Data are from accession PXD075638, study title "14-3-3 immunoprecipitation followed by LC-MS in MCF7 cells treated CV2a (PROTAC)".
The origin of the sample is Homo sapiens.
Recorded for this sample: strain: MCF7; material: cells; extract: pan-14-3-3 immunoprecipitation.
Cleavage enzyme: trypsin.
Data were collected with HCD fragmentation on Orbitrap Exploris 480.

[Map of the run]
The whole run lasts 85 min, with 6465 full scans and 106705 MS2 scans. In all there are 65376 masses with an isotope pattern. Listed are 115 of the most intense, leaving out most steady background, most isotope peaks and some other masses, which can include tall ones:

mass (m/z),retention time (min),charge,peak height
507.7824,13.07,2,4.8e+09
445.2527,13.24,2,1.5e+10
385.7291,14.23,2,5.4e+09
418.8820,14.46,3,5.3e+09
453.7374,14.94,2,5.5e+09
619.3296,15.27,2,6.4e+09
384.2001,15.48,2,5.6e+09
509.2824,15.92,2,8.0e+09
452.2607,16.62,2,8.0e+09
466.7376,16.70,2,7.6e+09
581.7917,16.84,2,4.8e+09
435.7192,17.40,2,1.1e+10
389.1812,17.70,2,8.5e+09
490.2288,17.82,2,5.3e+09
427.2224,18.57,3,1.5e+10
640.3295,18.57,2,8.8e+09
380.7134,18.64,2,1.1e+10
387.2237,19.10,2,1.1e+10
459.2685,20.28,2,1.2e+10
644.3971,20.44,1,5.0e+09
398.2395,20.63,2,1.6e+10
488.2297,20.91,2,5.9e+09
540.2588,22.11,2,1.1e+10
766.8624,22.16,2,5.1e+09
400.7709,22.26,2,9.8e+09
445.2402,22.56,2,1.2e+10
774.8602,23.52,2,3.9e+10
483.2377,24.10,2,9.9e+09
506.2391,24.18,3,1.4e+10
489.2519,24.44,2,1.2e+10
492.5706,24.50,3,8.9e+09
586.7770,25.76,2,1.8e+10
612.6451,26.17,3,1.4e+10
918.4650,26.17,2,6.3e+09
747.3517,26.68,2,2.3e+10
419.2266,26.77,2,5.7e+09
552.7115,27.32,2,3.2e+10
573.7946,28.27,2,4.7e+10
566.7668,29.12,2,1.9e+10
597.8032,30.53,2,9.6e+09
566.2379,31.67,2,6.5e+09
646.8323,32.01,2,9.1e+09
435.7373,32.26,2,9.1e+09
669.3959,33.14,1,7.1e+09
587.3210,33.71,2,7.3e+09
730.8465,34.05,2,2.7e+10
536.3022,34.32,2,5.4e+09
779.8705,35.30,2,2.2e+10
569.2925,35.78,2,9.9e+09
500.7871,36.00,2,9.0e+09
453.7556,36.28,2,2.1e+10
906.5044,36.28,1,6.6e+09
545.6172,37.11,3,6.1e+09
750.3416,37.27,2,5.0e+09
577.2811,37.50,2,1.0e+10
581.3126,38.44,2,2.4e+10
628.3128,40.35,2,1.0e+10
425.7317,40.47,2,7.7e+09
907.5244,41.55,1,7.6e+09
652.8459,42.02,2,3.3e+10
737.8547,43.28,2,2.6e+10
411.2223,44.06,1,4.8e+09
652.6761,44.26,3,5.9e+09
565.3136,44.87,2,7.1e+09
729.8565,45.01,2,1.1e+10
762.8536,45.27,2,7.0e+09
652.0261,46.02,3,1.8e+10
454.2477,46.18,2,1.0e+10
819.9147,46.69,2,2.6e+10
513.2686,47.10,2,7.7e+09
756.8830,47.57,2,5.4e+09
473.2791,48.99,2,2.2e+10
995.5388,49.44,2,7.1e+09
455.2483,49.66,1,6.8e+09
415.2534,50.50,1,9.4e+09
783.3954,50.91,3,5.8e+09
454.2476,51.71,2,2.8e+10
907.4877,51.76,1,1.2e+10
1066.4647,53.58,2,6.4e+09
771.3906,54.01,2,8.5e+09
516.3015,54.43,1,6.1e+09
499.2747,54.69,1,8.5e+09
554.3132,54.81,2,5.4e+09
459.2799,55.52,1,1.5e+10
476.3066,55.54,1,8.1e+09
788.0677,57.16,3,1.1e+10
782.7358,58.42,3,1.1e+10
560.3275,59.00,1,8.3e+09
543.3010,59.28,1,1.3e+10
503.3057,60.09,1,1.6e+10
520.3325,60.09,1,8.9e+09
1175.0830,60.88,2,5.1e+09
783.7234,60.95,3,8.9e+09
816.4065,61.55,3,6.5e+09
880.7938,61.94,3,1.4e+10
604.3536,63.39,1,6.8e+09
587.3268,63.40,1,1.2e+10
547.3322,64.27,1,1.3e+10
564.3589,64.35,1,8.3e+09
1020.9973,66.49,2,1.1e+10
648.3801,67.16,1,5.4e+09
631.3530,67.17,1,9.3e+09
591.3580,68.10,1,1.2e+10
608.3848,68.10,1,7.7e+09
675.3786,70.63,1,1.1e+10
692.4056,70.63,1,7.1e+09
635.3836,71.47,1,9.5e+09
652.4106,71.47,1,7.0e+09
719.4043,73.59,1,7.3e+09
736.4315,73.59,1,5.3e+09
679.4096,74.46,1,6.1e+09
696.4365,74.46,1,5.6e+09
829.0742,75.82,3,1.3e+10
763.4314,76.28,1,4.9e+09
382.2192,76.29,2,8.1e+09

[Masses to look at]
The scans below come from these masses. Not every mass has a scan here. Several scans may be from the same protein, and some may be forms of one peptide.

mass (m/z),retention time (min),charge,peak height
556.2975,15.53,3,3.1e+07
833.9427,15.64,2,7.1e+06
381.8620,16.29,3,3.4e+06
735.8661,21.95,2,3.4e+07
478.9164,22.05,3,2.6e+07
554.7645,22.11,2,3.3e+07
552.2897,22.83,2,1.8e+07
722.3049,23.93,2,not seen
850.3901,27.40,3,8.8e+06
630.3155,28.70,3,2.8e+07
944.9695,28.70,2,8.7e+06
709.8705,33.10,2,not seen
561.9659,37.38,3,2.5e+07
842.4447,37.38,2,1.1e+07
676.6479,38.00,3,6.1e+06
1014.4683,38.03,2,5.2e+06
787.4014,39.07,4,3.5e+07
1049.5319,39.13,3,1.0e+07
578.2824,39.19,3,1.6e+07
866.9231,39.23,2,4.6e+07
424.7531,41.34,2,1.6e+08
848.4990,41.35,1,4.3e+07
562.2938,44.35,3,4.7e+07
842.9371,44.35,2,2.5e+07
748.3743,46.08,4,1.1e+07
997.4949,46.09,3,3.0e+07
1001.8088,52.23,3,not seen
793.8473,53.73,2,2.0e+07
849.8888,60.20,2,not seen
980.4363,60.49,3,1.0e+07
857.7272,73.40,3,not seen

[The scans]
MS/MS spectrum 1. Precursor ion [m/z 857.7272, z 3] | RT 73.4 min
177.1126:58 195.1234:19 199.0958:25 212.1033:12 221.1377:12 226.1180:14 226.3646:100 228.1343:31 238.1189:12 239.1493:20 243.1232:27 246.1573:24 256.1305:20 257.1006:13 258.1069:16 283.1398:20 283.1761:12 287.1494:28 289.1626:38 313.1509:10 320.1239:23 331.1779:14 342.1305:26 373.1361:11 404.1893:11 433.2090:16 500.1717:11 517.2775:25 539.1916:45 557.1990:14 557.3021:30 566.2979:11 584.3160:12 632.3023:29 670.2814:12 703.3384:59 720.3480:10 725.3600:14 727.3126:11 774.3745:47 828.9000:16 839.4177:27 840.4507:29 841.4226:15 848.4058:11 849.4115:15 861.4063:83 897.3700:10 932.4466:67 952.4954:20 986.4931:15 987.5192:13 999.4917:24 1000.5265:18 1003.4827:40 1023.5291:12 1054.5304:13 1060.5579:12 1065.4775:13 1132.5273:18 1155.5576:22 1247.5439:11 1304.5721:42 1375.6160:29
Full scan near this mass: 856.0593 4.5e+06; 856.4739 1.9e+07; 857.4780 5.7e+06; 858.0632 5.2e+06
Top hit: C[+39.9949]TPGTGLGTSPALAGDEAASAADLDNR [favoured]
From: Insulin receptor substrate 1 (IRS1, P35568), if the peptide is right
Peak assignments:
228.1343 → internal-GLG
238.1189 → internal-TPG-H2O
256.1305 → internal-TPG
258.1069 → internal-AAD
289.1626 → y2
313.1509 → internal-PGTG
373.1361 → internal-AGDE
404.1893 → y3
517.2775 → y4
539.1916 → b6-H2O
557.1990 → b6
632.3023 → y5
670.2814 → b7
703.3384 → y6
727.3126 → b8
774.3745 → y7
828.9000 → y17++
861.4063 → y8
897.3700 → b10-H2O
932.4466 → y9
1003.4827 → y10
1065.4775 → b12-H2O
1132.5273 → y11
1155.5576 → y25-NH3++
1247.5439 → y12
1304.5721 → y13
1375.6160 → y14

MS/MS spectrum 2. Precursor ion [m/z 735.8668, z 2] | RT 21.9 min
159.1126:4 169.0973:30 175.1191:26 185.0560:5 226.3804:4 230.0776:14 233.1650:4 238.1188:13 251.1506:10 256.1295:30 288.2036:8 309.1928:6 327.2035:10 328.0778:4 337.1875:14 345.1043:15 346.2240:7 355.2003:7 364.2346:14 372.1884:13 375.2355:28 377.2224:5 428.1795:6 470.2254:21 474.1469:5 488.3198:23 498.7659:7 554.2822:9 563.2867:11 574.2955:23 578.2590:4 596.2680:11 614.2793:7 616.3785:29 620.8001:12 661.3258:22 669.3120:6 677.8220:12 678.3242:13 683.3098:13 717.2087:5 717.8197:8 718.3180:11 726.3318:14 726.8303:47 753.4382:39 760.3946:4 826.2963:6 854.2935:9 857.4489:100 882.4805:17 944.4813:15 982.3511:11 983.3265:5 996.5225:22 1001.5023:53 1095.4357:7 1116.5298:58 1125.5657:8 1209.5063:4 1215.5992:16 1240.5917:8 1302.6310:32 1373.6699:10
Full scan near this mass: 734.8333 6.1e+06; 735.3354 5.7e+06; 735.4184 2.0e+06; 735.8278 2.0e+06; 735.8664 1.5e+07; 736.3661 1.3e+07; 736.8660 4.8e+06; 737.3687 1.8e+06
Top hit: PASVDGSPVSPSTNR [secure]
From: Insulin receptor substrate 1 (IRS1, P35568)
Peak assignments:
169.0973 → b2
175.1191 → y1
238.1188 → b3-H2O
256.1295 → b3
327.2035 → a4
337.1875 → b4-H2O
355.2003 → b4
372.1884 → y7-NH3++
470.2254 → b5
574.2955 → y5
596.2680 → b7-H2O
614.2793 → b7
661.3258 → y6
760.3946 → y7
857.4489 → y8
944.4813 → y9
1001.5023 → y10
1116.5298 → y11
1215.5992 → y12
1302.6310 → y13
1373.6699 → y14

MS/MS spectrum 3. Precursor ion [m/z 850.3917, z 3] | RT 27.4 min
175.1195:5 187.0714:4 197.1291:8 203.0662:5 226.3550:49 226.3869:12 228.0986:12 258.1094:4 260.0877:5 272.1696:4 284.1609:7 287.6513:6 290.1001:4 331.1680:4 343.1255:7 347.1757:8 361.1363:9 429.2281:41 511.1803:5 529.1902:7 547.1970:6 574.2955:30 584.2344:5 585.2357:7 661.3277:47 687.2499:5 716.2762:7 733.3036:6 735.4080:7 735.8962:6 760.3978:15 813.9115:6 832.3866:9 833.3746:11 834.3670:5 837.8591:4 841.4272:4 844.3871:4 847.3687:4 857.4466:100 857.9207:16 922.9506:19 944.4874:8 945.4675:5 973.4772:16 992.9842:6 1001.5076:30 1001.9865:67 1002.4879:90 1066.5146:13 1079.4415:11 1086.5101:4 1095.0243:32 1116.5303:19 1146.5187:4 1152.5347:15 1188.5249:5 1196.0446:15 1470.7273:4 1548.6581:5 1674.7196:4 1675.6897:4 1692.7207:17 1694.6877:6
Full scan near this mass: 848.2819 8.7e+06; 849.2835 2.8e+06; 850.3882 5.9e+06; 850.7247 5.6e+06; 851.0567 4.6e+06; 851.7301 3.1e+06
Against scan 2, this peptide measures about 1078.43 Da heavier. Shared peaks include that scan's y1, y5, y6, y7, y8, y9, y10 and y11. Shifted by that mass: scan 2's b5 to 1548.6581 (b16 here), b7 to 1692.7207 (b18 here).
Top hit: ASSDGEGTMSRPASVDGSPVSPSTNR [secure]
From: Insulin receptor substrate 1 (IRS1, P35568)
Peak assignments:
175.1195 → y1
187.0714 → internal-GE
197.1291 → internal-PV
203.0662 → internal-SD
228.0986 → b3-H2O
260.0877 → internal-SDG
284.1609 → internal-SPV
287.6513 → y5++
290.1001 → internal-SSD
331.1680 → y6++
343.1255 → b4-H2O
361.1363 → b4
429.2281 → y8++
529.1902 → b6-H2O
547.1970 → b6
574.2955 → y5
661.3277 → y6
687.2499 → b8-H2O
760.3978 → y7
813.9115 → y16++
837.8591 → b18-H2O++
844.3871 → p-H2O+++
857.4466 → y8
922.9506 → y18++
944.4874 → y9
973.4772 → y19++
992.9842 → y20-H2O++
1001.5076 → y10
1001.9865 → y20++
1002.4879 → y20++ 13C
1066.5146 → y21++
1079.4415 → b11
1086.5101 → y22-NH3++
1095.0243 → y22++
1116.5303 → y11
1152.5347 → y23++
1196.0446 → y24++
1470.7273 → y15
1548.6581 → b16
1674.7196 → b18-H2O
1675.6897 → b18-NH3
1692.7207 → b18

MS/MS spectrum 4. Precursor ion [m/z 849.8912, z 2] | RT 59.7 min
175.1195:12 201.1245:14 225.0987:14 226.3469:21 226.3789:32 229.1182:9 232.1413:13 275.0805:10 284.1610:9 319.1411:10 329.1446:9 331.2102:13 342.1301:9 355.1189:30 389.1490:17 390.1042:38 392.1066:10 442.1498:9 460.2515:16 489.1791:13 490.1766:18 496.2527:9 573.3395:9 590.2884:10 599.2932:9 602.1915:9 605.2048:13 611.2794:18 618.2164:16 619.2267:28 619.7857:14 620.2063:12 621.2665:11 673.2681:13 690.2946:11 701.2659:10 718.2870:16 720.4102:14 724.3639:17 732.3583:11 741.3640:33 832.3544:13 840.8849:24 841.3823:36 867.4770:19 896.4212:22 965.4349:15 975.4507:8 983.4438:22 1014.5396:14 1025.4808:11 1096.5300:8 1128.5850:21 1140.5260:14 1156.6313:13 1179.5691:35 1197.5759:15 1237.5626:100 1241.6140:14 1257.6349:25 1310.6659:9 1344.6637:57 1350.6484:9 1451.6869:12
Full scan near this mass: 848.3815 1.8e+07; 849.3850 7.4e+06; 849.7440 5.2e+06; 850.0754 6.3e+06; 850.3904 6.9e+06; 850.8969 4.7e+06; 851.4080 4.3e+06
Top hit: C[+57.0215]GHSENFFFIEVGR [secure]
From: Insulin receptor substrate 1 (IRS1, P35568)
Peak assignments:
175.1195 → y1
232.1413 → y2
331.2102 → y3
355.1189 → b3
442.1498 → b4
460.2515 → y4
573.3395 → y5
720.4102 → y6
732.3583 → y12-H2O++
741.3640 → y12++
840.8849 → p-H2O++
841.3823 → p-NH3++
867.4770 → y7
1014.5396 → y8
1128.5850 → y9
1257.6349 → y10
1344.6637 → y11
Probable co-eluting peptide: HSTGIDIGDSLTIPDEFTEDEKK, 3+, precursor 849.74. Ions: b2 225.0987, b5 496.2527, b6 611.2794, b7 724.3639, b10 983.4438, y8 1025.4808, b11 1096.5300, b12 1197.5759, y10 1237.5626, b13 1310.6659, y11 1350.6484, y12 1451.6869

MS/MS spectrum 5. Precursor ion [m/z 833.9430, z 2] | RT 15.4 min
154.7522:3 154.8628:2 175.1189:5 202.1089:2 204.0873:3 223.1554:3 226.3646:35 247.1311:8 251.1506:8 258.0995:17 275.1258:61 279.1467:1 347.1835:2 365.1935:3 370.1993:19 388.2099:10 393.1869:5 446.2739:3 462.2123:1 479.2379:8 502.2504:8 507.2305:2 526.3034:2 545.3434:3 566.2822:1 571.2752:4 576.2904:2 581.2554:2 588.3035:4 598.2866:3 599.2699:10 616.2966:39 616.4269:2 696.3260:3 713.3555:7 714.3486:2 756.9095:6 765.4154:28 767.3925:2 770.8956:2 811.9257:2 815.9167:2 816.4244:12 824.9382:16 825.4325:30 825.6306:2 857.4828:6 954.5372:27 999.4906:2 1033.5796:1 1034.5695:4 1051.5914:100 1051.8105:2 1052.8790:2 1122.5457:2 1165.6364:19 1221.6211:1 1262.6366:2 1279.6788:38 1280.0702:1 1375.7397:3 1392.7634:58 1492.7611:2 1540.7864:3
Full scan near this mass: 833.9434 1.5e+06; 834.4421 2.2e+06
Top hit: HHLNNPPPSQVGLTR [secure]
From: Insulin receptor substrate 1 (IRS1, P35568)
Peak assignments:
175.1189 → y1
223.1554 → internal-HL-CO
247.1311 → a2
251.1506 → internal-HL
275.1258 → b2
365.1935 → internal-HLN
370.1993 → b3-H2O
388.2099 → b3
446.2739 → y4
479.2379 → internal-HLNN
502.2504 → b4
526.3034 → y10++
545.3434 → y5
588.3035 → a5
598.2866 → b5-H2O
599.2699 → b5-NH3
616.2966 → b5
696.3260 → b6-NH3
713.3555 → b6
765.4154 → y14++
824.9382 → p-H2O++
825.4325 → p-NH3++
857.4828 → y8
954.5372 → y9
1033.5796 → y10-H2O
1034.5695 → y10-NH3
1051.5914 → y10
1122.5457 → b10
1165.6364 → y11
1221.6211 → b11
1279.6788 → y12
1375.7397 → y13-NH3
1392.7634 → y13
1492.7611 → b14

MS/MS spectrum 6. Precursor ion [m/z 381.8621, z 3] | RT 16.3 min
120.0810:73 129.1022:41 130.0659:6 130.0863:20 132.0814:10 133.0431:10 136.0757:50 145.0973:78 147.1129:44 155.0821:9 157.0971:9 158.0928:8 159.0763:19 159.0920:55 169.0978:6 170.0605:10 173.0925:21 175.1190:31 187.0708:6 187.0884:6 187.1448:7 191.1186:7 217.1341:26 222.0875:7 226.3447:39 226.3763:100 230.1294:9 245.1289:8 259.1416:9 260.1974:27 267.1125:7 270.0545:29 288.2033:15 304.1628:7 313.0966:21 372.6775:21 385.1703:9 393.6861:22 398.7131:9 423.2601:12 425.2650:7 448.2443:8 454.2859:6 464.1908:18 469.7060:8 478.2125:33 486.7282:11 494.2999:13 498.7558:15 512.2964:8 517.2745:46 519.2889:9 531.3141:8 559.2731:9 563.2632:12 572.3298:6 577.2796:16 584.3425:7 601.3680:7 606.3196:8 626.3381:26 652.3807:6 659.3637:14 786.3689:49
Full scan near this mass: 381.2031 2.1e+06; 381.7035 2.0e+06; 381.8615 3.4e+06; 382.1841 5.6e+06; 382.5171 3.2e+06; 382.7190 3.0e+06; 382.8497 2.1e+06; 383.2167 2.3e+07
Top hit: FAEHSHFLR [probable]
From: Ras GTPase-activating-like protein IQGAP3 (IQGAP3, Q86VI3)
Peak assignments:
120.0810 → immonium F
158.0928 → y1-NH3
175.1190 → y1
191.1186 → a2
288.2033 → y2
398.7131 → y6++
498.7558 → y8++
572.3298 → y4
659.3637 → y5

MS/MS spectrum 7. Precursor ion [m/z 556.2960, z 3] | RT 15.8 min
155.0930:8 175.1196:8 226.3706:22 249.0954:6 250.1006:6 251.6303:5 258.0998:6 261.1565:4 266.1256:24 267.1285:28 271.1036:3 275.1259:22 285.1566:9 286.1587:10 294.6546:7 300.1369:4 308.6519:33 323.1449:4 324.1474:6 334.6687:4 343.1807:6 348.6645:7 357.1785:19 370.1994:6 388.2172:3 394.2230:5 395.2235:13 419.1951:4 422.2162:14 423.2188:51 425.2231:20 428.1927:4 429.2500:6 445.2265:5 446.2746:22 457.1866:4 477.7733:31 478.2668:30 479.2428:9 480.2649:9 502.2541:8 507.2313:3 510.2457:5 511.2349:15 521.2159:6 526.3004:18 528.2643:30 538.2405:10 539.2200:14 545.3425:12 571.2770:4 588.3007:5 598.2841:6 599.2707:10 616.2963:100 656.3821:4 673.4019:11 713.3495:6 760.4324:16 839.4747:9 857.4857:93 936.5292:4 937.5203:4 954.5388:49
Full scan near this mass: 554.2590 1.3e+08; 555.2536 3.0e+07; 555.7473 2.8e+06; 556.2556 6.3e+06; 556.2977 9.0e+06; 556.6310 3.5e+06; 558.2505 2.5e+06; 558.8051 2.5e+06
The same neutral mass as scan 5, at another charge and at about the same time. The peaks in common include that scan's b5, b6, y1, y4, y5, y8, y9 and y10++.
Top hit: HHLNNPPPSQVGLTR [secure]
From: Insulin receptor substrate 1 (IRS1, P35568)
Peak assignments:
175.1196 → y1
251.6303 → b4++
275.1259 → b2
285.1566 → internal-QVG
300.1369 → b5-NH3++
308.6519 → b5++
348.6645 → b6-NH3++
357.1785 → b6++
370.1994 → b3-H2O
429.2500 → y8++
445.2265 → b8-H2O++
446.2746 → y4
477.7733 → y9++
502.2541 → b4
526.3004 → y10++
545.3425 → y5
588.3007 → a5
598.2841 → b5-H2O
599.2707 → b5-NH3
616.2963 → b5
673.4019 → y6
713.3495 → b6
760.4324 → y7
839.4747 → y8-H2O
857.4857 → y8
936.5292 → y9-H2O
937.5203 → y9-NH3
954.5388 → y9

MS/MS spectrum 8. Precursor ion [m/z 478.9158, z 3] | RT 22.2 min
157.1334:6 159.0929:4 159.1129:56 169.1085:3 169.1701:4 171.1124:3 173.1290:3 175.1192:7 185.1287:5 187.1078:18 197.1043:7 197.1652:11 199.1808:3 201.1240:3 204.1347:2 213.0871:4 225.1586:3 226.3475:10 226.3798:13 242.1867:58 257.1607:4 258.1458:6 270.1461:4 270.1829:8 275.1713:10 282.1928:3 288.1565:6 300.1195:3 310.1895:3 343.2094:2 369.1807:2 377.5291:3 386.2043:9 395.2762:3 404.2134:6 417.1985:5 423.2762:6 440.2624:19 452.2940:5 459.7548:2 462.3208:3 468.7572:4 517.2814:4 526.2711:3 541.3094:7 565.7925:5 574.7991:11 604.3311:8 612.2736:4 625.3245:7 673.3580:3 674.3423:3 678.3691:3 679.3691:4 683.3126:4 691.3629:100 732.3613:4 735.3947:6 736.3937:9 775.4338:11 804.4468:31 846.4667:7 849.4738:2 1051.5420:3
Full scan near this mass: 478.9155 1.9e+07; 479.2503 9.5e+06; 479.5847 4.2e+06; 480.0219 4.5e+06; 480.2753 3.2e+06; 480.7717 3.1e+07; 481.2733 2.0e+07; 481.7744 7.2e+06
Top hit: SVTPDSLGHTPPAR [secure]
From: Insulin receptor substrate 1 (IRS1, P35568)
Peak assignments:
159.1129 → a2
175.1192 → y1
187.1078 → b2
258.1458 → internal-SLG
270.1461 → b3-H2O
288.1565 → b3
300.1195 → internal-PDS
343.2094 → y3
440.2624 → y4
541.3094 → y5
678.3691 → y6
735.3947 → y7

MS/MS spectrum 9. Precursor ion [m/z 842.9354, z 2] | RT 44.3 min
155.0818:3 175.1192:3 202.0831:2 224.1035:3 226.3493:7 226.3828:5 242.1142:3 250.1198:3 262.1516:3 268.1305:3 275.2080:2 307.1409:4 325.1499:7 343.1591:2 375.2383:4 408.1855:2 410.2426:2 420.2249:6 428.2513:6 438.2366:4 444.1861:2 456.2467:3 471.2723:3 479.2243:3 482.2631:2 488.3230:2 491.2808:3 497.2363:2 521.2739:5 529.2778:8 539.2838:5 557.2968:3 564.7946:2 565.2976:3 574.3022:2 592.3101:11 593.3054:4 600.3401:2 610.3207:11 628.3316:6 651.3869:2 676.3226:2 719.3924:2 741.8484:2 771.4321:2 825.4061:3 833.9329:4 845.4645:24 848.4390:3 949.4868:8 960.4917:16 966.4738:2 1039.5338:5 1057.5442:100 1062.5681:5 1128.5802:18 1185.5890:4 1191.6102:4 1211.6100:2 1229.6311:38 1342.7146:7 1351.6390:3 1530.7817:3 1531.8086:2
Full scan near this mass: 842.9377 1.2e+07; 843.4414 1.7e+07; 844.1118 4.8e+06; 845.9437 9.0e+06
Top hit: GPSTLTAPN[+0.9840]GHYILSR [secure]
From: Insulin receptor substrate 1 (IRS1, P35568)
Peak assignments:
155.0818 → b2
175.1192 → y1
224.1035 → b3-H2O
242.1142 → b3
262.1516 → y2
325.1499 → b4-H2O
343.1591 → b4
375.2383 → y3
428.2513 → a5
438.2366 → b5-H2O
456.2467 → b5
488.3230 → y4
529.2778 → y9++
539.2838 → b6-H2O
557.2968 → b6
564.7946 → y10++
600.3401 → a7
610.3207 → b7-H2O
628.3316 → b7
651.3869 → y5
833.9329 → p-H2O++
845.4645 → y7
960.4917 → y8
1039.5338 → y9-H2O
1057.5442 → y9
1128.5802 → y10
1211.6100 → y11-H2O
1229.6311 → y11
1342.7146 → y12
1530.7817 → y14

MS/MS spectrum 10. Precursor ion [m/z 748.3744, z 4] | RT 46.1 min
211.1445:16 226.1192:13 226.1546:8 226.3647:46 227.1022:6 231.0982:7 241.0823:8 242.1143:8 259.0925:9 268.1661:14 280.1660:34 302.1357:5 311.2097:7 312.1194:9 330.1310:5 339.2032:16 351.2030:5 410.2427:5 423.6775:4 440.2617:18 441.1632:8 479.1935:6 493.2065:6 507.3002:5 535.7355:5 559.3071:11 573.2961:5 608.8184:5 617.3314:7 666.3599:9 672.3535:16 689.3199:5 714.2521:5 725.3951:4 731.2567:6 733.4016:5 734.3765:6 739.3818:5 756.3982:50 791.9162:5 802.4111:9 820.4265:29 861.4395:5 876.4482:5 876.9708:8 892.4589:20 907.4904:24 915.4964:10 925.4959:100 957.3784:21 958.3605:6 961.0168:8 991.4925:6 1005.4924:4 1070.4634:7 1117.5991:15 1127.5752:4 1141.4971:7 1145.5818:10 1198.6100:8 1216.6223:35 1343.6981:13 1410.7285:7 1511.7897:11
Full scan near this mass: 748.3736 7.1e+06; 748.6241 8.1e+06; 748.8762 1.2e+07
Top hit: EEAEESGPQLAPLGAPAPEPKPEPEPPAR [secure]
From: EF-hand domain-containing protein D1 (EFHD1, Q9BUP0)
Peak assignments:
211.1445 → internal-PL
226.1192 → internal-PQ
226.1546 → internal-PK
227.1022 → internal-PE
231.0982 → a2
241.0823 → b2-H2O
242.1143 → internal-SGP
259.0925 → b2
268.1661 → internal-PLG
302.1357 → a3
312.1194 → b3-H2O
330.1310 → b3
339.2032 → internal-PQL
410.2427 → internal-PQLA
440.2617 → y4
441.1632 → b4-H2O
559.3071 → y10++
617.3314 → y18+++
666.3599 → y6
672.3535 → y12++
714.2521 → b7-H2O
756.3982 → y14++
791.9162 → y15++
820.4265 → y16++
876.9708 → y17++
892.4589 → y8
925.4959 → y18++
957.3784 → b9
961.0168 → y19++
1070.4634 → b10
1117.5991 → y10
1141.4971 → b11
1343.6981 → y12
1511.7897 → y14

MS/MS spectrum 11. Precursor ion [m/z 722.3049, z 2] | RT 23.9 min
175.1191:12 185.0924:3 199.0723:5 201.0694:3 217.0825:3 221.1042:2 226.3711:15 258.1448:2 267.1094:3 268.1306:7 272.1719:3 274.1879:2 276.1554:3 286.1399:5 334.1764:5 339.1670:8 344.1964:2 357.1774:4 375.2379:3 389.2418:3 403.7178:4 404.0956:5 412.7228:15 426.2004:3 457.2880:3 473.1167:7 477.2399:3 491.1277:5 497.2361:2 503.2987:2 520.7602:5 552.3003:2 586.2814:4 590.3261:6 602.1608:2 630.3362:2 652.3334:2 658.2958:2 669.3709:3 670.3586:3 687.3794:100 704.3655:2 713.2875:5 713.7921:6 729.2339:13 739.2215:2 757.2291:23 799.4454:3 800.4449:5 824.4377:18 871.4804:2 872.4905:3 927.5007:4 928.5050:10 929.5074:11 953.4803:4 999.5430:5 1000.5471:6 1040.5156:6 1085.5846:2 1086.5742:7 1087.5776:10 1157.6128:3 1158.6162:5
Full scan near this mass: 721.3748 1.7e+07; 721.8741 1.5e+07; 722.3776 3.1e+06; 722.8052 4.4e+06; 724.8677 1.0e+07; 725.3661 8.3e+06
Top hit: C[+39.9949]EMSEHPSQTVR [favoured]
From: Leucine-rich repeat flightless-interacting protein 1 (LRRFIP1, Q32MZ4), if the peptide is right
Peak assignments:
175.1191 → y1
185.0924 → internal-PS
199.0723 → internal-SE-H2O
217.0825 → internal-SE
267.1094 → internal-EH
274.1879 → y2
344.1964 → y6++
375.2379 → y3
403.7178 → y7-H2O++
404.0956 → b3
412.7228 → y7++
473.1167 → b4-H2O
477.2399 → y8++
491.1277 → b4
503.2987 → y4
520.7602 → y9++
586.2814 → y10++
590.3261 → y5
602.1608 → b5-H2O
669.3709 → y6-H2O
670.3586 → y6-NH3
687.3794 → y6
713.7921 → p-NH3++
729.2339 → a6
739.2215 → b6-H2O
757.2291 → b6
824.4377 → y7
953.4803 → y8
1040.5156 → y9

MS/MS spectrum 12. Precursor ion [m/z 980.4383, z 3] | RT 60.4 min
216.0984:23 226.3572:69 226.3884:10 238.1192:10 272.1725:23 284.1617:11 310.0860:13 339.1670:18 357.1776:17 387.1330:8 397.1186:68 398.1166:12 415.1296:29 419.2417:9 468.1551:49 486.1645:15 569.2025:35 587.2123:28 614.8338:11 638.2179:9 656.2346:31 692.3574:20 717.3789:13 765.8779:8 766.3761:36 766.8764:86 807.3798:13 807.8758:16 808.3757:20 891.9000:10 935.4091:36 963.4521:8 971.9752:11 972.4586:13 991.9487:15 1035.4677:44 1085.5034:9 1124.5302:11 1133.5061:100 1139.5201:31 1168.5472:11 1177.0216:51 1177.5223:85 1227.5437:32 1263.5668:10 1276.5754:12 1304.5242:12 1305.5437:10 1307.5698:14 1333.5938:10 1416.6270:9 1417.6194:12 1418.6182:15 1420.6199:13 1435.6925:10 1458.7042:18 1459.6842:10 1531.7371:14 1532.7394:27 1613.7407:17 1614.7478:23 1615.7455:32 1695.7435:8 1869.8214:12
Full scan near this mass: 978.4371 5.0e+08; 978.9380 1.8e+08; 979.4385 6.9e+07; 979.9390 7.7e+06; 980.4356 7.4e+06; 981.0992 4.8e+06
Top hit: C[+39.9949]SPSATSPVSLSSSSTSGHGSTSDC[+57.0215]LFPR [uncertain]
From: Insulin receptor substrate 1 (IRS1, P35568), if the peptide is right
Peak assignments:
272.1725 → y2
284.1617 → internal-SPV
310.0860 → b3-H2O
357.1776 → internal-PSAT
387.1330 → a4
397.1186 → b4-H2O
415.1296 → b4
419.2417 → y3
468.1551 → b5-H2O
486.1645 → b5
569.2025 → b6-H2O
587.2123 → b6
656.2346 → b7-H2O
692.3574 → y5
807.3798 → y6
891.9000 → y17++
935.4091 → y18++
991.9487 → y19++
1035.4677 → y20++
1124.5302 → y22-H2O++
1133.5061 → y22++
1139.5201 → y10
1168.5472 → y23-NH3++
1177.0216 → y23++
1177.5223 → y23++ 13C
1276.5754 → y11
1333.5938 → y12
1418.6182 → b15
1420.6199 → y13
1695.7435 → y16
1869.8214 → y18

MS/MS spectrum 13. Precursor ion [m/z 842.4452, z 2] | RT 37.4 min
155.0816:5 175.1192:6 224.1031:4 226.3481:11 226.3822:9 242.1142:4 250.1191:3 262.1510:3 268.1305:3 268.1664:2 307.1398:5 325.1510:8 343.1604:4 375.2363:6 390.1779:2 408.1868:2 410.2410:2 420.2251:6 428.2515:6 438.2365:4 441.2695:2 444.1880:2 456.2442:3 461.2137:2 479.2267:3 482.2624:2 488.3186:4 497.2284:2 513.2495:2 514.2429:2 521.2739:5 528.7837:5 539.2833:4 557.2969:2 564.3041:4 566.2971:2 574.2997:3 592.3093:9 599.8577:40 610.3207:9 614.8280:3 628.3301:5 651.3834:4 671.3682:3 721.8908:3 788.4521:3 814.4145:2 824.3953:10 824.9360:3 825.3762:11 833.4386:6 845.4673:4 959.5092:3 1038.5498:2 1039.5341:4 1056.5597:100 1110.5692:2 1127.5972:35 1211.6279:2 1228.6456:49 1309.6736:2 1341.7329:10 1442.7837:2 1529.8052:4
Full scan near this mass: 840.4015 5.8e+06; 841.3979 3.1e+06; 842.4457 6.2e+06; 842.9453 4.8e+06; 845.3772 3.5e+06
Compared with scan 9, this peptide measures about 0.98 Da lighter. The peaks in common include scan 9's b6, b7, y1, y2, y3, y4, y5 and y7. Moved by the same mass, divided by the ion's charge: scan 9's y8 to 959.5092, y9 to 1056.5597, y9++ to 528.7837, y10 to 1127.5972, y10++ to 564.3041.
Top hit: GPSTLTAPNGHYILSR [secure]
From: Insulin receptor substrate 1 (IRS1, P35568)
Peak assignments:
155.0816 → b2
175.1192 → y1
224.1031 → b3-H2O
242.1142 → b3
262.1510 → y2
325.1510 → b4-H2O
343.1604 → b4
375.2363 → y3
428.2515 → a5
438.2365 → b5-H2O
456.2442 → b5
488.3186 → y4
528.7837 → y9++
539.2833 → b6-H2O
557.2969 → b6
564.3041 → y10++
610.3207 → b7-H2O
614.8280 → y11++
628.3301 → b7
651.3834 → y5
671.3682 → y12++
721.8908 → y13++
788.4521 → y6
833.4386 → p-H2O++
845.4673 → y7
959.5092 → y8
1038.5498 → y9-H2O
1039.5341 → y9-NH3
1056.5597 → y9
1110.5692 → y10-NH3
1127.5972 → y10
1211.6279 → y11-NH3
1228.6456 → y11
1341.7329 → y12
1442.7837 → y13
1529.8052 → y14

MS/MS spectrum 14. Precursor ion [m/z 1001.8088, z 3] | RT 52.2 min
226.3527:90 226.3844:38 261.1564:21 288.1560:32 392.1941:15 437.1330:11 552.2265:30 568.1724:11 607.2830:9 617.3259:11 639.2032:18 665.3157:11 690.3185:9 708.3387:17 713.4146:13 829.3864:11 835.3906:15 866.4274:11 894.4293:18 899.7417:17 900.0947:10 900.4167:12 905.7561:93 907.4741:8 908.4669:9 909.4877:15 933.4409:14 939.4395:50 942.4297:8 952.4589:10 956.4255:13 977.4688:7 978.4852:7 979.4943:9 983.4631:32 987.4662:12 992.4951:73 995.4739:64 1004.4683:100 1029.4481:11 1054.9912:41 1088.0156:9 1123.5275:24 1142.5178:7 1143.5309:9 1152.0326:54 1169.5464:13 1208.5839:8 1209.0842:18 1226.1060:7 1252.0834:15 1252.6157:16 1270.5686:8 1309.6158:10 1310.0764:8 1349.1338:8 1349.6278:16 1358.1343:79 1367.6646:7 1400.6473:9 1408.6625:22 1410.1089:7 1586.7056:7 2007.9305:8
Top hit: SVTPDSLGHTPPARGEEELSNYIC[+57.0215]MGGK isolated at M+1 [secure]
From: Insulin receptor substrate 1 (IRS1, P35568)
Peak assignments:
261.1564 → y3
288.1560 → b3
392.1941 → y4
552.2265 → y5
607.2830 → internal-PDSLGH
665.3157 → y6
866.4274 → b17++
894.4293 → b9
905.7561 → y25+++
939.4395 → y26+++
942.4297 → y8
977.4688 → b10-H2O
978.4852 → b19-H2O++
987.4662 → b19++
995.4739 → b10
1004.4683 → y18++
1029.4481 → y9
1054.9912 → y19++
1088.0156 → b21++
1123.5275 → y20++
1142.5178 → y10
1143.5309 → y21-NH3++
1152.0326 → y21++
1169.5464 → b22++
1208.5839 → y22++
1209.0842 → y22++ 13C
1226.1060 → b23++
1252.0834 → y23++
1309.6158 → y24++
1349.1338 → y25-H2O++
1349.6278 → y25-NH3++
1358.1343 → y25++
1408.6625 → y26++
1586.7056 → y14
2007.9305 → y18

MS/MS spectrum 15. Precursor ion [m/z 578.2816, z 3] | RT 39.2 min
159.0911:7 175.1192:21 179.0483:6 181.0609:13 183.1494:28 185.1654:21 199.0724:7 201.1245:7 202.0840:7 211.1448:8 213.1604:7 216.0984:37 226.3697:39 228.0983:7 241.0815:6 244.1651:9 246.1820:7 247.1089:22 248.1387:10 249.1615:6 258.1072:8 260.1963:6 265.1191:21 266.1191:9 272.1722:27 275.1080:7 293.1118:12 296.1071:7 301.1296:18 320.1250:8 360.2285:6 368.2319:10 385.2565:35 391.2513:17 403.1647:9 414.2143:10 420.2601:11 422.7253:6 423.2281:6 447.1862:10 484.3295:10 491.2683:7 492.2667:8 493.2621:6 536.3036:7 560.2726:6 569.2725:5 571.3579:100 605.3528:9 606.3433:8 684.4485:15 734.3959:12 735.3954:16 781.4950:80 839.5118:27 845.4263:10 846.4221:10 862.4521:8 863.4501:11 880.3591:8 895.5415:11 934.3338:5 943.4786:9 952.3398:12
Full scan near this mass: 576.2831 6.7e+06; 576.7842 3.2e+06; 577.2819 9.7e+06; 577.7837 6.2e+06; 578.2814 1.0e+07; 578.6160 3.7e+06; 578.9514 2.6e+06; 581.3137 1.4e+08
Top hit: SQSSSNC[+57.0215]SNPISVPLR [secure]
From: Insulin receptor substrate 1 (IRS1, P35568)
Peak assignments:
175.1192 → y1
199.0724 → b2-NH3
216.0984 → b2
368.2319 → y3-NH3
385.2565 → y3
391.2513 → y7++
484.3295 → y4
571.3579 → y5
684.4485 → y6
781.4950 → y7
895.5415 → y8
934.3338 → b9-H2O
952.3398 → b9

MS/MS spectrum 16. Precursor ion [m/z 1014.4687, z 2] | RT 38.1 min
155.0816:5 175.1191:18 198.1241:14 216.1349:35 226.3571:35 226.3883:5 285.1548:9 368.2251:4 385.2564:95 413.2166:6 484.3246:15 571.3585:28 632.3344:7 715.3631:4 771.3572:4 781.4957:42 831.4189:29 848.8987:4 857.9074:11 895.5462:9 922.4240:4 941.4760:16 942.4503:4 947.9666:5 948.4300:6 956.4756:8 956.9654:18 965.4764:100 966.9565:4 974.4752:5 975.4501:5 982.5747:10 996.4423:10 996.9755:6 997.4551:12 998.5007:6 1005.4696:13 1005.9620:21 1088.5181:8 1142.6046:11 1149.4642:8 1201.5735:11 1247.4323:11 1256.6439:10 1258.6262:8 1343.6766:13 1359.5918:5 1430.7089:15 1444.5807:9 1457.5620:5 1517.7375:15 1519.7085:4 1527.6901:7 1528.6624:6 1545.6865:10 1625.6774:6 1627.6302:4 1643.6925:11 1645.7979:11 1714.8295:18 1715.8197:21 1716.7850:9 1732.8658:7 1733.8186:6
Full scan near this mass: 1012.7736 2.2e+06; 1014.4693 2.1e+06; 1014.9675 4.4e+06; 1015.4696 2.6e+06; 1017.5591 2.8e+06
Against scan 15, this peptide measures about 295.10 Da heavier. Shared peaks include scan 15's y1, y3, y4, y5, y7 and y8. Moved by the same mass: that scan's b9 to 1247.4323 (b11 here).
Top hit: SKS[+79.9663]QSSSNC[+57.0215]SNPISVPLR [secure]
From: Insulin receptor substrate 1 (IRS1, P35568)
Peak assignments:
175.1191 → y1
198.1241 → b2-H2O
216.1349 → b2
285.1548 → b3-H3PO4
368.2251 → y3-NH3
385.2564 → y3
413.2166 → b4-H3PO4
484.3246 → y4
571.3585 → y5
781.4957 → y7
857.9074 → y16-H3PO4++
895.5462 → y8
965.4764 → p-H3PO4++
982.5747 → y9
1005.4696 → p-H2O++
1005.9620 → p-NH3++
1142.6046 → y10
1149.4642 → b11-H3PO4
1247.4323 → b11
1256.6439 → y11
1343.6766 → y12
1359.5918 → b13-H3PO4
1430.7089 → y13
1457.5620 → b13
1517.7375 → y14
1545.6865 → b15-H3PO4
1625.6774 → b15-H2O
1643.6925 → b15
1645.7979 → y15
1714.8295 → y16-H3PO4
1715.8197 → y16-H3PO4 13C

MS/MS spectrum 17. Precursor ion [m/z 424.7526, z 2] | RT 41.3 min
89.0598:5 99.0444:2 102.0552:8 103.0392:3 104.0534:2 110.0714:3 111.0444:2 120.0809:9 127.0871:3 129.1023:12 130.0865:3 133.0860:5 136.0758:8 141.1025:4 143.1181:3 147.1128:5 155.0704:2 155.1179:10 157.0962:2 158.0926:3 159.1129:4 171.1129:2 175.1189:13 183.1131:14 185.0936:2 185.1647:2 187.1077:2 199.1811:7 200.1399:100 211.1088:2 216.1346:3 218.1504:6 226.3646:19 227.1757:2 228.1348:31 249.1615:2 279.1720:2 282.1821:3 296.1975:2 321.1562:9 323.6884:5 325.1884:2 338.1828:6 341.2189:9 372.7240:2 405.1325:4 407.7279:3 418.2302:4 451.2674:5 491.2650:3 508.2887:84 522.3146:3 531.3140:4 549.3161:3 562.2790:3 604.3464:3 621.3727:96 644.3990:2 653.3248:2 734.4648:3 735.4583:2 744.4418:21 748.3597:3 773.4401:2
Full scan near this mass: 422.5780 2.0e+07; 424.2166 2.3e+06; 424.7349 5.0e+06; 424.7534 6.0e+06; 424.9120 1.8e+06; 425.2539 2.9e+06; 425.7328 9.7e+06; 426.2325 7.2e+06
Top hit: NLIGIYR [secure]
From: Insulin receptor substrate 1 (IRS1, P35568)
Peak assignments:
136.0758 → immonium Y
143.1181 → internal-IG-CO
158.0926 → y1-NH3
171.1129 → internal-IG
175.1189 → y1
199.1811 → internal-LI-CO
200.1399 → a2
211.1088 → b2-NH3
227.1757 → internal-LI
228.1348 → b2
321.1562 → y2-NH3
338.1828 → y2
341.2189 → b3
451.2674 → y3
491.2650 → y4-NH3
508.2887 → y4
604.3464 → y5-NH3
621.3727 → y5

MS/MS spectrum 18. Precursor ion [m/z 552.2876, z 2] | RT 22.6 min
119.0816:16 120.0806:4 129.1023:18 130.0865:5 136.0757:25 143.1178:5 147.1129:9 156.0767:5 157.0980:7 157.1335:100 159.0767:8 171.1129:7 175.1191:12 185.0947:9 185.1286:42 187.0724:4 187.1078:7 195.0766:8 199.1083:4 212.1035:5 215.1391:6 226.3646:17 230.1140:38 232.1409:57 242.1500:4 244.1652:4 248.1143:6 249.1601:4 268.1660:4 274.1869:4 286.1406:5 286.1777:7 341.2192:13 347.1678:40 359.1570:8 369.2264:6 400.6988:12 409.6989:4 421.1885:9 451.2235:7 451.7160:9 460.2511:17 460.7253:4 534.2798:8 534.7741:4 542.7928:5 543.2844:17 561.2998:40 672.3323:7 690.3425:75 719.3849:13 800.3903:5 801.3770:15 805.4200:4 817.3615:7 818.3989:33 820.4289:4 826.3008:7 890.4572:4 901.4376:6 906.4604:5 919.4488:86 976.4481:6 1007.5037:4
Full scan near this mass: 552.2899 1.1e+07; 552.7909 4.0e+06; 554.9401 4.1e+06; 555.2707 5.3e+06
Top hit: AITQETIN[+0.9840]GR [secure]
From: Keratin, type I cytoskeletal 23 (KRT23, Q9C075) (or a close relative), a common contaminant
Peak assignments:
157.1335 → a2
175.1191 → y1
185.1286 → b2
212.1035 → internal-TQ-H2O
215.1391 → internal-IT
230.1140 → internal-TQ
232.1409 → y2
268.1660 → b3-H2O
286.1406 → internal-IN[+0.9840]G
286.1777 → b3
347.1678 → y3
359.1570 → internal-TQE
400.6988 → y7-H2O++
451.2235 → y8-H2O++
451.7160 → y8-NH3++
460.2511 → y4
561.2998 → y5
672.3323 → y6-H2O
690.3425 → y6
800.3903 → y7-H2O
801.3770 → y7-NH3
818.3989 → y7
901.4376 → y8-H2O
919.4488 → y8

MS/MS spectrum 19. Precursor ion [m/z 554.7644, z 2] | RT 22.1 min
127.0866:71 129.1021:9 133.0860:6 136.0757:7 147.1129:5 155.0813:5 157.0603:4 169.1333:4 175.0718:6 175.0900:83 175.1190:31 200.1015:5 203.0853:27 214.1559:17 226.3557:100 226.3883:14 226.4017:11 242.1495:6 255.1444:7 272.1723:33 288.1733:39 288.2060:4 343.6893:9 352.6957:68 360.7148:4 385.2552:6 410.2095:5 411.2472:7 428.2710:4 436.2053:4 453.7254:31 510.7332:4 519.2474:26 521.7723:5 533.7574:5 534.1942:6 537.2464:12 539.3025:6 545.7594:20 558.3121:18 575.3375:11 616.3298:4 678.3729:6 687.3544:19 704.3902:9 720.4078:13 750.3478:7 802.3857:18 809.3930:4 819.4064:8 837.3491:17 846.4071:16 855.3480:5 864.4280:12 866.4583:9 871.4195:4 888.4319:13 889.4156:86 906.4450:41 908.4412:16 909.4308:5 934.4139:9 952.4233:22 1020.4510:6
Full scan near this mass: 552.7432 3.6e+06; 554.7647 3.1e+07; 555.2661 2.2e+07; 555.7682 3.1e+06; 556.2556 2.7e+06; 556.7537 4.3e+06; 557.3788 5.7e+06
Top hit: AMSDEFRPR [secure]
From: Insulin receptor substrate 1 (IRS1, P35568)
Peak assignments:
175.0900 → a2
175.1190 → y1
203.0853 → b2
255.1444 → y2-NH3
272.1723 → y2
288.1733 → y4++
343.6893 → y5-H2O++
352.6957 → y5++
410.2095 → y6++
411.2472 → y3-NH3
428.2710 → y3
453.7254 → y7++
510.7332 → y8-NH3++
519.2474 → y8++
534.1942 → b5
545.7594 → p-H2O++
558.3121 → y4-NH3
575.3375 → y4
687.3544 → y5-NH3
704.3902 → y5
802.3857 → y6-NH3
819.4064 → y6
837.3491 → b7
888.4319 → y7-H2O
889.4156 → y7-NH3
906.4450 → y7
934.4139 → b8
1020.4510 → y8-NH3

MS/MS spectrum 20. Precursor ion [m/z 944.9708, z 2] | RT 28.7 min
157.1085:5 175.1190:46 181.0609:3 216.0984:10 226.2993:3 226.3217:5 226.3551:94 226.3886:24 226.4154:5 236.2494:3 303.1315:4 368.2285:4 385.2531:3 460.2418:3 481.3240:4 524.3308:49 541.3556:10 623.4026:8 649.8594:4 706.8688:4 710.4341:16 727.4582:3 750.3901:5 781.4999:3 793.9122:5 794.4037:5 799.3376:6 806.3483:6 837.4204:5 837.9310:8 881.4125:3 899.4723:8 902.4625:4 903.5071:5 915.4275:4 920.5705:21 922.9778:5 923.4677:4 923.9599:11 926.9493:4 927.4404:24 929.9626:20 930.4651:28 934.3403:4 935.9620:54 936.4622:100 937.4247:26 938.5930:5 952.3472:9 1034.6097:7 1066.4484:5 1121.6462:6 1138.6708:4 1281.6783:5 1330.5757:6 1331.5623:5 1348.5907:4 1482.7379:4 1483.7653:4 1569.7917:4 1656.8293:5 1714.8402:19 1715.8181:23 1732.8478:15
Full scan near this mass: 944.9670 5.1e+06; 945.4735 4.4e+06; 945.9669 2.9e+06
Compared with scan 15, this peptide measures about 156.10 Da heavier. Shared peaks include that scan's b2, b9 and y1. Shifted by that mass: that scan's y3 to 541.3556 (y4 here), y5 to 727.4582 (y6 here).
Top hit: SQSSSNC[+57.0215]SNPISVPLRR [secure]
From: Insulin receptor substrate 1 (IRS1, P35568)
Peak assignments:
157.1085 → y1-H2O
175.1190 → y1
216.0984 → b2
303.1315 → b3
524.3308 → y4-NH3
541.3556 → y4
623.4026 → y5-NH3
649.8594 → y11++
706.8688 → y12++
710.4341 → y6-NH3
727.4582 → y6
750.3901 → y13++
793.9122 → y14++
837.4204 → y15++
920.5705 → y8-NH3
934.3403 → b9-H2O
935.9620 → p-H2O++
936.4622 → p-NH3++
952.3472 → b9
1034.6097 → y9-NH3
1121.6462 → y10-NH3
1138.6708 → y10
1281.6783 → y11-NH3
1330.5757 → b13-H2O
1331.5623 → b13-NH3
1348.5907 → b13
1482.7379 → y13-NH3
1569.7917 → y14-NH3
1656.8293 → y15-NH3
1714.8402 → b16

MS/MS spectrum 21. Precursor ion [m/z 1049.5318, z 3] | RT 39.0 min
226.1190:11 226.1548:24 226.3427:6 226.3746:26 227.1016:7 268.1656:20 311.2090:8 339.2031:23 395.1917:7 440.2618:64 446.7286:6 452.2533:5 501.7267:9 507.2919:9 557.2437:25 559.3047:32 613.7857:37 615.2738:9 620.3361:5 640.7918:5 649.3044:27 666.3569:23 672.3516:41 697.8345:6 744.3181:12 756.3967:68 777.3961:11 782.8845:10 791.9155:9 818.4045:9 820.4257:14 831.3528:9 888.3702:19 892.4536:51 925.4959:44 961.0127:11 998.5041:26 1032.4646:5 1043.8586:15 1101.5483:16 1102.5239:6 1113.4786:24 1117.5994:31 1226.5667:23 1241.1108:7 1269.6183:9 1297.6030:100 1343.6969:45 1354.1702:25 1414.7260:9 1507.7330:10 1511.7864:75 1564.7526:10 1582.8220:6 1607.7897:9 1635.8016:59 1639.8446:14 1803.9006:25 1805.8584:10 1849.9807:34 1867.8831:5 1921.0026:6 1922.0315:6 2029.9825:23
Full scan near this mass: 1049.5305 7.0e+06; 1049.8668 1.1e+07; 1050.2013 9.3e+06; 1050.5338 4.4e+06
Compared with scan 10, this peptide measures about 156.11 Da heavier. Recurring here: that scan's y12, y12++, y14, y14++, y15++, y16++, y18++ and y19++. Shifted by that mass: that scan's b9 to 1113.4786 (b10 here), b10 to 1226.5667 (b11 here), b11 to 1297.6030 (b12 here).
Top hit: REEAEESGPQLAPLGAPAPEPKPEPEPPAR [secure]
From: EF-hand domain-containing protein D1 (EFHD1, Q9BUP0)
Peak assignments:
226.1190 → internal-PQ
226.1548 → internal-PK
227.1016 → internal-PE
268.1656 → internal-PLG
339.2031 → internal-PQL
395.1917 → internal-PAPE
440.2618 → y4
446.7286 → y8++
452.2533 → internal-PEPK
507.2919 → internal-PQLAP
557.2437 → b10++
559.3047 → y10++
613.7857 → b11++
615.2738 → b5
620.3361 → internal-PAPEPK
640.7918 → b12-NH3++
649.3044 → b12++
666.3569 → y6
672.3516 → y12++
697.8345 → b13++
744.3181 → b6
756.3967 → y14++
777.3961 → y7-H2O
782.8845 → b15++
791.9155 → y15++
818.4045 → b16++
820.4257 → y16++
831.3528 → b7
888.3702 → b8
892.4536 → y8
925.4959 → y18++
961.0127 → y19++
1043.8586 → p-NH3+++
1113.4786 → b10
1117.5994 → y10
1226.5667 → b11
1241.1108 → b24++
1297.6030 → b12
1343.6969 → y12
1354.1702 → b26++
1414.7260 → y13
1507.7330 → b14
1511.7864 → y14
1564.7526 → b15
1582.8220 → y15
1635.8016 → b16
1639.8446 → y16
1803.9006 → b18
1849.9807 → y18
1921.0026 → y19
2029.9825 → b20

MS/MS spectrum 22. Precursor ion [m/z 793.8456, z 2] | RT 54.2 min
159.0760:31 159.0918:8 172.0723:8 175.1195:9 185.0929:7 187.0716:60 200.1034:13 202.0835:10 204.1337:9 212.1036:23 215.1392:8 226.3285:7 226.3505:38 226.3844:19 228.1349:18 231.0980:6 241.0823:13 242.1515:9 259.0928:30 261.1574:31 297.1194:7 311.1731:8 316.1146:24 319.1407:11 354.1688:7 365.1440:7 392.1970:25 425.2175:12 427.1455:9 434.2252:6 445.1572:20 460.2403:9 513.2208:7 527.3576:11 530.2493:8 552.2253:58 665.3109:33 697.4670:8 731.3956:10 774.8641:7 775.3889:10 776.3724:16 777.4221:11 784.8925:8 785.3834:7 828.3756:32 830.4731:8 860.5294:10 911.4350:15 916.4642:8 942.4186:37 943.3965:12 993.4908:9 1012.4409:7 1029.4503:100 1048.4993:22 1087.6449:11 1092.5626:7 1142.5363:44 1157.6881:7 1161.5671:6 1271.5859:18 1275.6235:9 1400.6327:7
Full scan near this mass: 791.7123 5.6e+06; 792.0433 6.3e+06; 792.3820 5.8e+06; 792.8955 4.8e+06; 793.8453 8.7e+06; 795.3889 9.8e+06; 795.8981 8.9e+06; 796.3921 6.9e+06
Top hit: GEEELSNYIC[+57.0215]MGGK [secure]
From: Insulin receptor substrate 1 (IRS1, P35568)
Peak assignments:
159.0760 → a2
187.0716 → b2
202.0835 → internal-SN
204.1337 → y2
231.0980 → internal-EE-CO
241.0823 → internal-EE-H2O
259.0928 → internal-EE
261.1574 → y3
316.1146 → b3
365.1440 → internal-SNY
392.1970 → y4
427.1455 → b4-H2O
445.1572 → b4
552.2253 → y5
665.3109 → y6
828.3756 → y7
942.4186 → y8
1029.4503 → y9
1142.5363 → y10
1271.5859 → y11
1400.6327 → y12

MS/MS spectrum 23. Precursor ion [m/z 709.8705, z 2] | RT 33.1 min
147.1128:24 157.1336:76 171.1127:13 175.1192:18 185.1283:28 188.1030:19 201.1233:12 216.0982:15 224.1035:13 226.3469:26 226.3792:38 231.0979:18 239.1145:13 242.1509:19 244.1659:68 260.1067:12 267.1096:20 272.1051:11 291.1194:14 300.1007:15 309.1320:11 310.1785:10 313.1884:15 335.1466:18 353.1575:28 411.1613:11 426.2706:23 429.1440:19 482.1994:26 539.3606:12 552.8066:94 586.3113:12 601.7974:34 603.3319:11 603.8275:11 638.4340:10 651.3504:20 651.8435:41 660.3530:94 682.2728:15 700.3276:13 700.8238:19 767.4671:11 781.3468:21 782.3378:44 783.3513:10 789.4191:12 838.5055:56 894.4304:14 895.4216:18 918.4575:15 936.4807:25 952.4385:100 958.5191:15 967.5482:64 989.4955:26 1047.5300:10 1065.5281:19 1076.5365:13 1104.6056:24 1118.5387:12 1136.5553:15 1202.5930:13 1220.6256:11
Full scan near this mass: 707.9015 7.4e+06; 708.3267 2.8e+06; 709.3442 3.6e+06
Top hit: unidentified

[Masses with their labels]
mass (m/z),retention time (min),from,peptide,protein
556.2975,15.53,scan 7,HHLNNPPPSQVGLTR,IRS1
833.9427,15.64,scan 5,HHLNNPPPSQVGLTR,IRS1
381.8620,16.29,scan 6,FAEHSHFLR,IQGAP3
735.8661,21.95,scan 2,PASVDGSPVSPSTNR,IRS1
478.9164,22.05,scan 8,SVTPDSLGHTPPAR,IRS1
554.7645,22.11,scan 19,AMSDEFRPR,IRS1
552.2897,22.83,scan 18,AITQETIN[+0.9840]GR,"KRT23 (or a close relative), a contaminant"
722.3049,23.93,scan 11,C[+39.9949]EMSEHPSQTVR (uncertain),"LRRFIP1, if the peptide is right"
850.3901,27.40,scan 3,ASSDGEGTMSRPASVDGSPVSPSTNR,IRS1
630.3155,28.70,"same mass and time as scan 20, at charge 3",SQSSSNC[+57.0215]SNPISVPLRR,IRS1
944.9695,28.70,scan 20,SQSSSNC[+57.0215]SNPISVPLRR,IRS1
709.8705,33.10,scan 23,unlabelled,-
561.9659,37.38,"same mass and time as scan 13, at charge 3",GPSTLTAPNGHYILSR,IRS1
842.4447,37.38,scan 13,GPSTLTAPNGHYILSR,IRS1
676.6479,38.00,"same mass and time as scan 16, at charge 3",SKS[+79.9663]QSSSNC[+57.0215]SNPISVPLR,IRS1
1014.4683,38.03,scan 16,SKS[+79.9663]QSSSNC[+57.0215]SNPISVPLR,IRS1
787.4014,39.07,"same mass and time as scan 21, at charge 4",REEAEESGPQLAPLGAPAPEPKPEPEPPAR,EFHD1
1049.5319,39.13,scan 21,REEAEESGPQLAPLGAPAPEPKPEPEPPAR,EFHD1
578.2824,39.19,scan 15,SQSSSNC[+57.0215]SNPISVPLR,IRS1
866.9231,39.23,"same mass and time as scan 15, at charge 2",SQSSSNC[+57.0215]SNPISVPLR,IRS1
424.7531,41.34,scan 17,NLIGIYR,IRS1
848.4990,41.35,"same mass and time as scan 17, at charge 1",NLIGIYR,IRS1
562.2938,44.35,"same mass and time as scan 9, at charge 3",GPSTLTAPN[+0.9840]GHYILSR,IRS1
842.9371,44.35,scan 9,GPSTLTAPN[+0.9840]GHYILSR,IRS1
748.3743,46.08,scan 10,EEAEESGPQLAPLGAPAPEPKPEPEPPAR,EFHD1
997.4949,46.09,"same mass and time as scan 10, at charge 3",EEAEESGPQLAPLGAPAPEPKPEPEPPAR,EFHD1
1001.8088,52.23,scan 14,SVTPDSLGHTPPARGEEELSNYIC[+57.0215]MGGK isolated at M+1,IRS1
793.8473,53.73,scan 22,GEEELSNYIC[+57.0215]MGGK,IRS1
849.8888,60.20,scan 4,C[+57.0215]GHSENFFFIEVGR,IRS1
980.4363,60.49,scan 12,C[+39.9949]SPSATSPVSLSSSSTSGHGSTSDC[+57.0215]LFPR (only a guess),"IRS1, if the peptide is right"
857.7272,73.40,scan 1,C[+39.9949]TPGTGLGTSPALAGDEAASAADLDNR (uncertain),"IRS1, if the peptide is right"

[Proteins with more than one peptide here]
- Scans 2, 3, 4, 5, 7, 8, 9, 13, 14, 15, 16, 17, 19, 20 and 22: 13 peptides of Insulin receptor substrate 1 (IRS1, P35568). These scans cover residues 178-184, 214-227, 259-301, 328-353 and 444-487 of its 1242 residues. Scans 1 and 12 may belong here too.
- Scans 10 and 21: 2 peptides of EF-hand domain-containing protein D1 (EFHD1, Q9BUP0). These scans cover residues 16-45 of its 239 residues.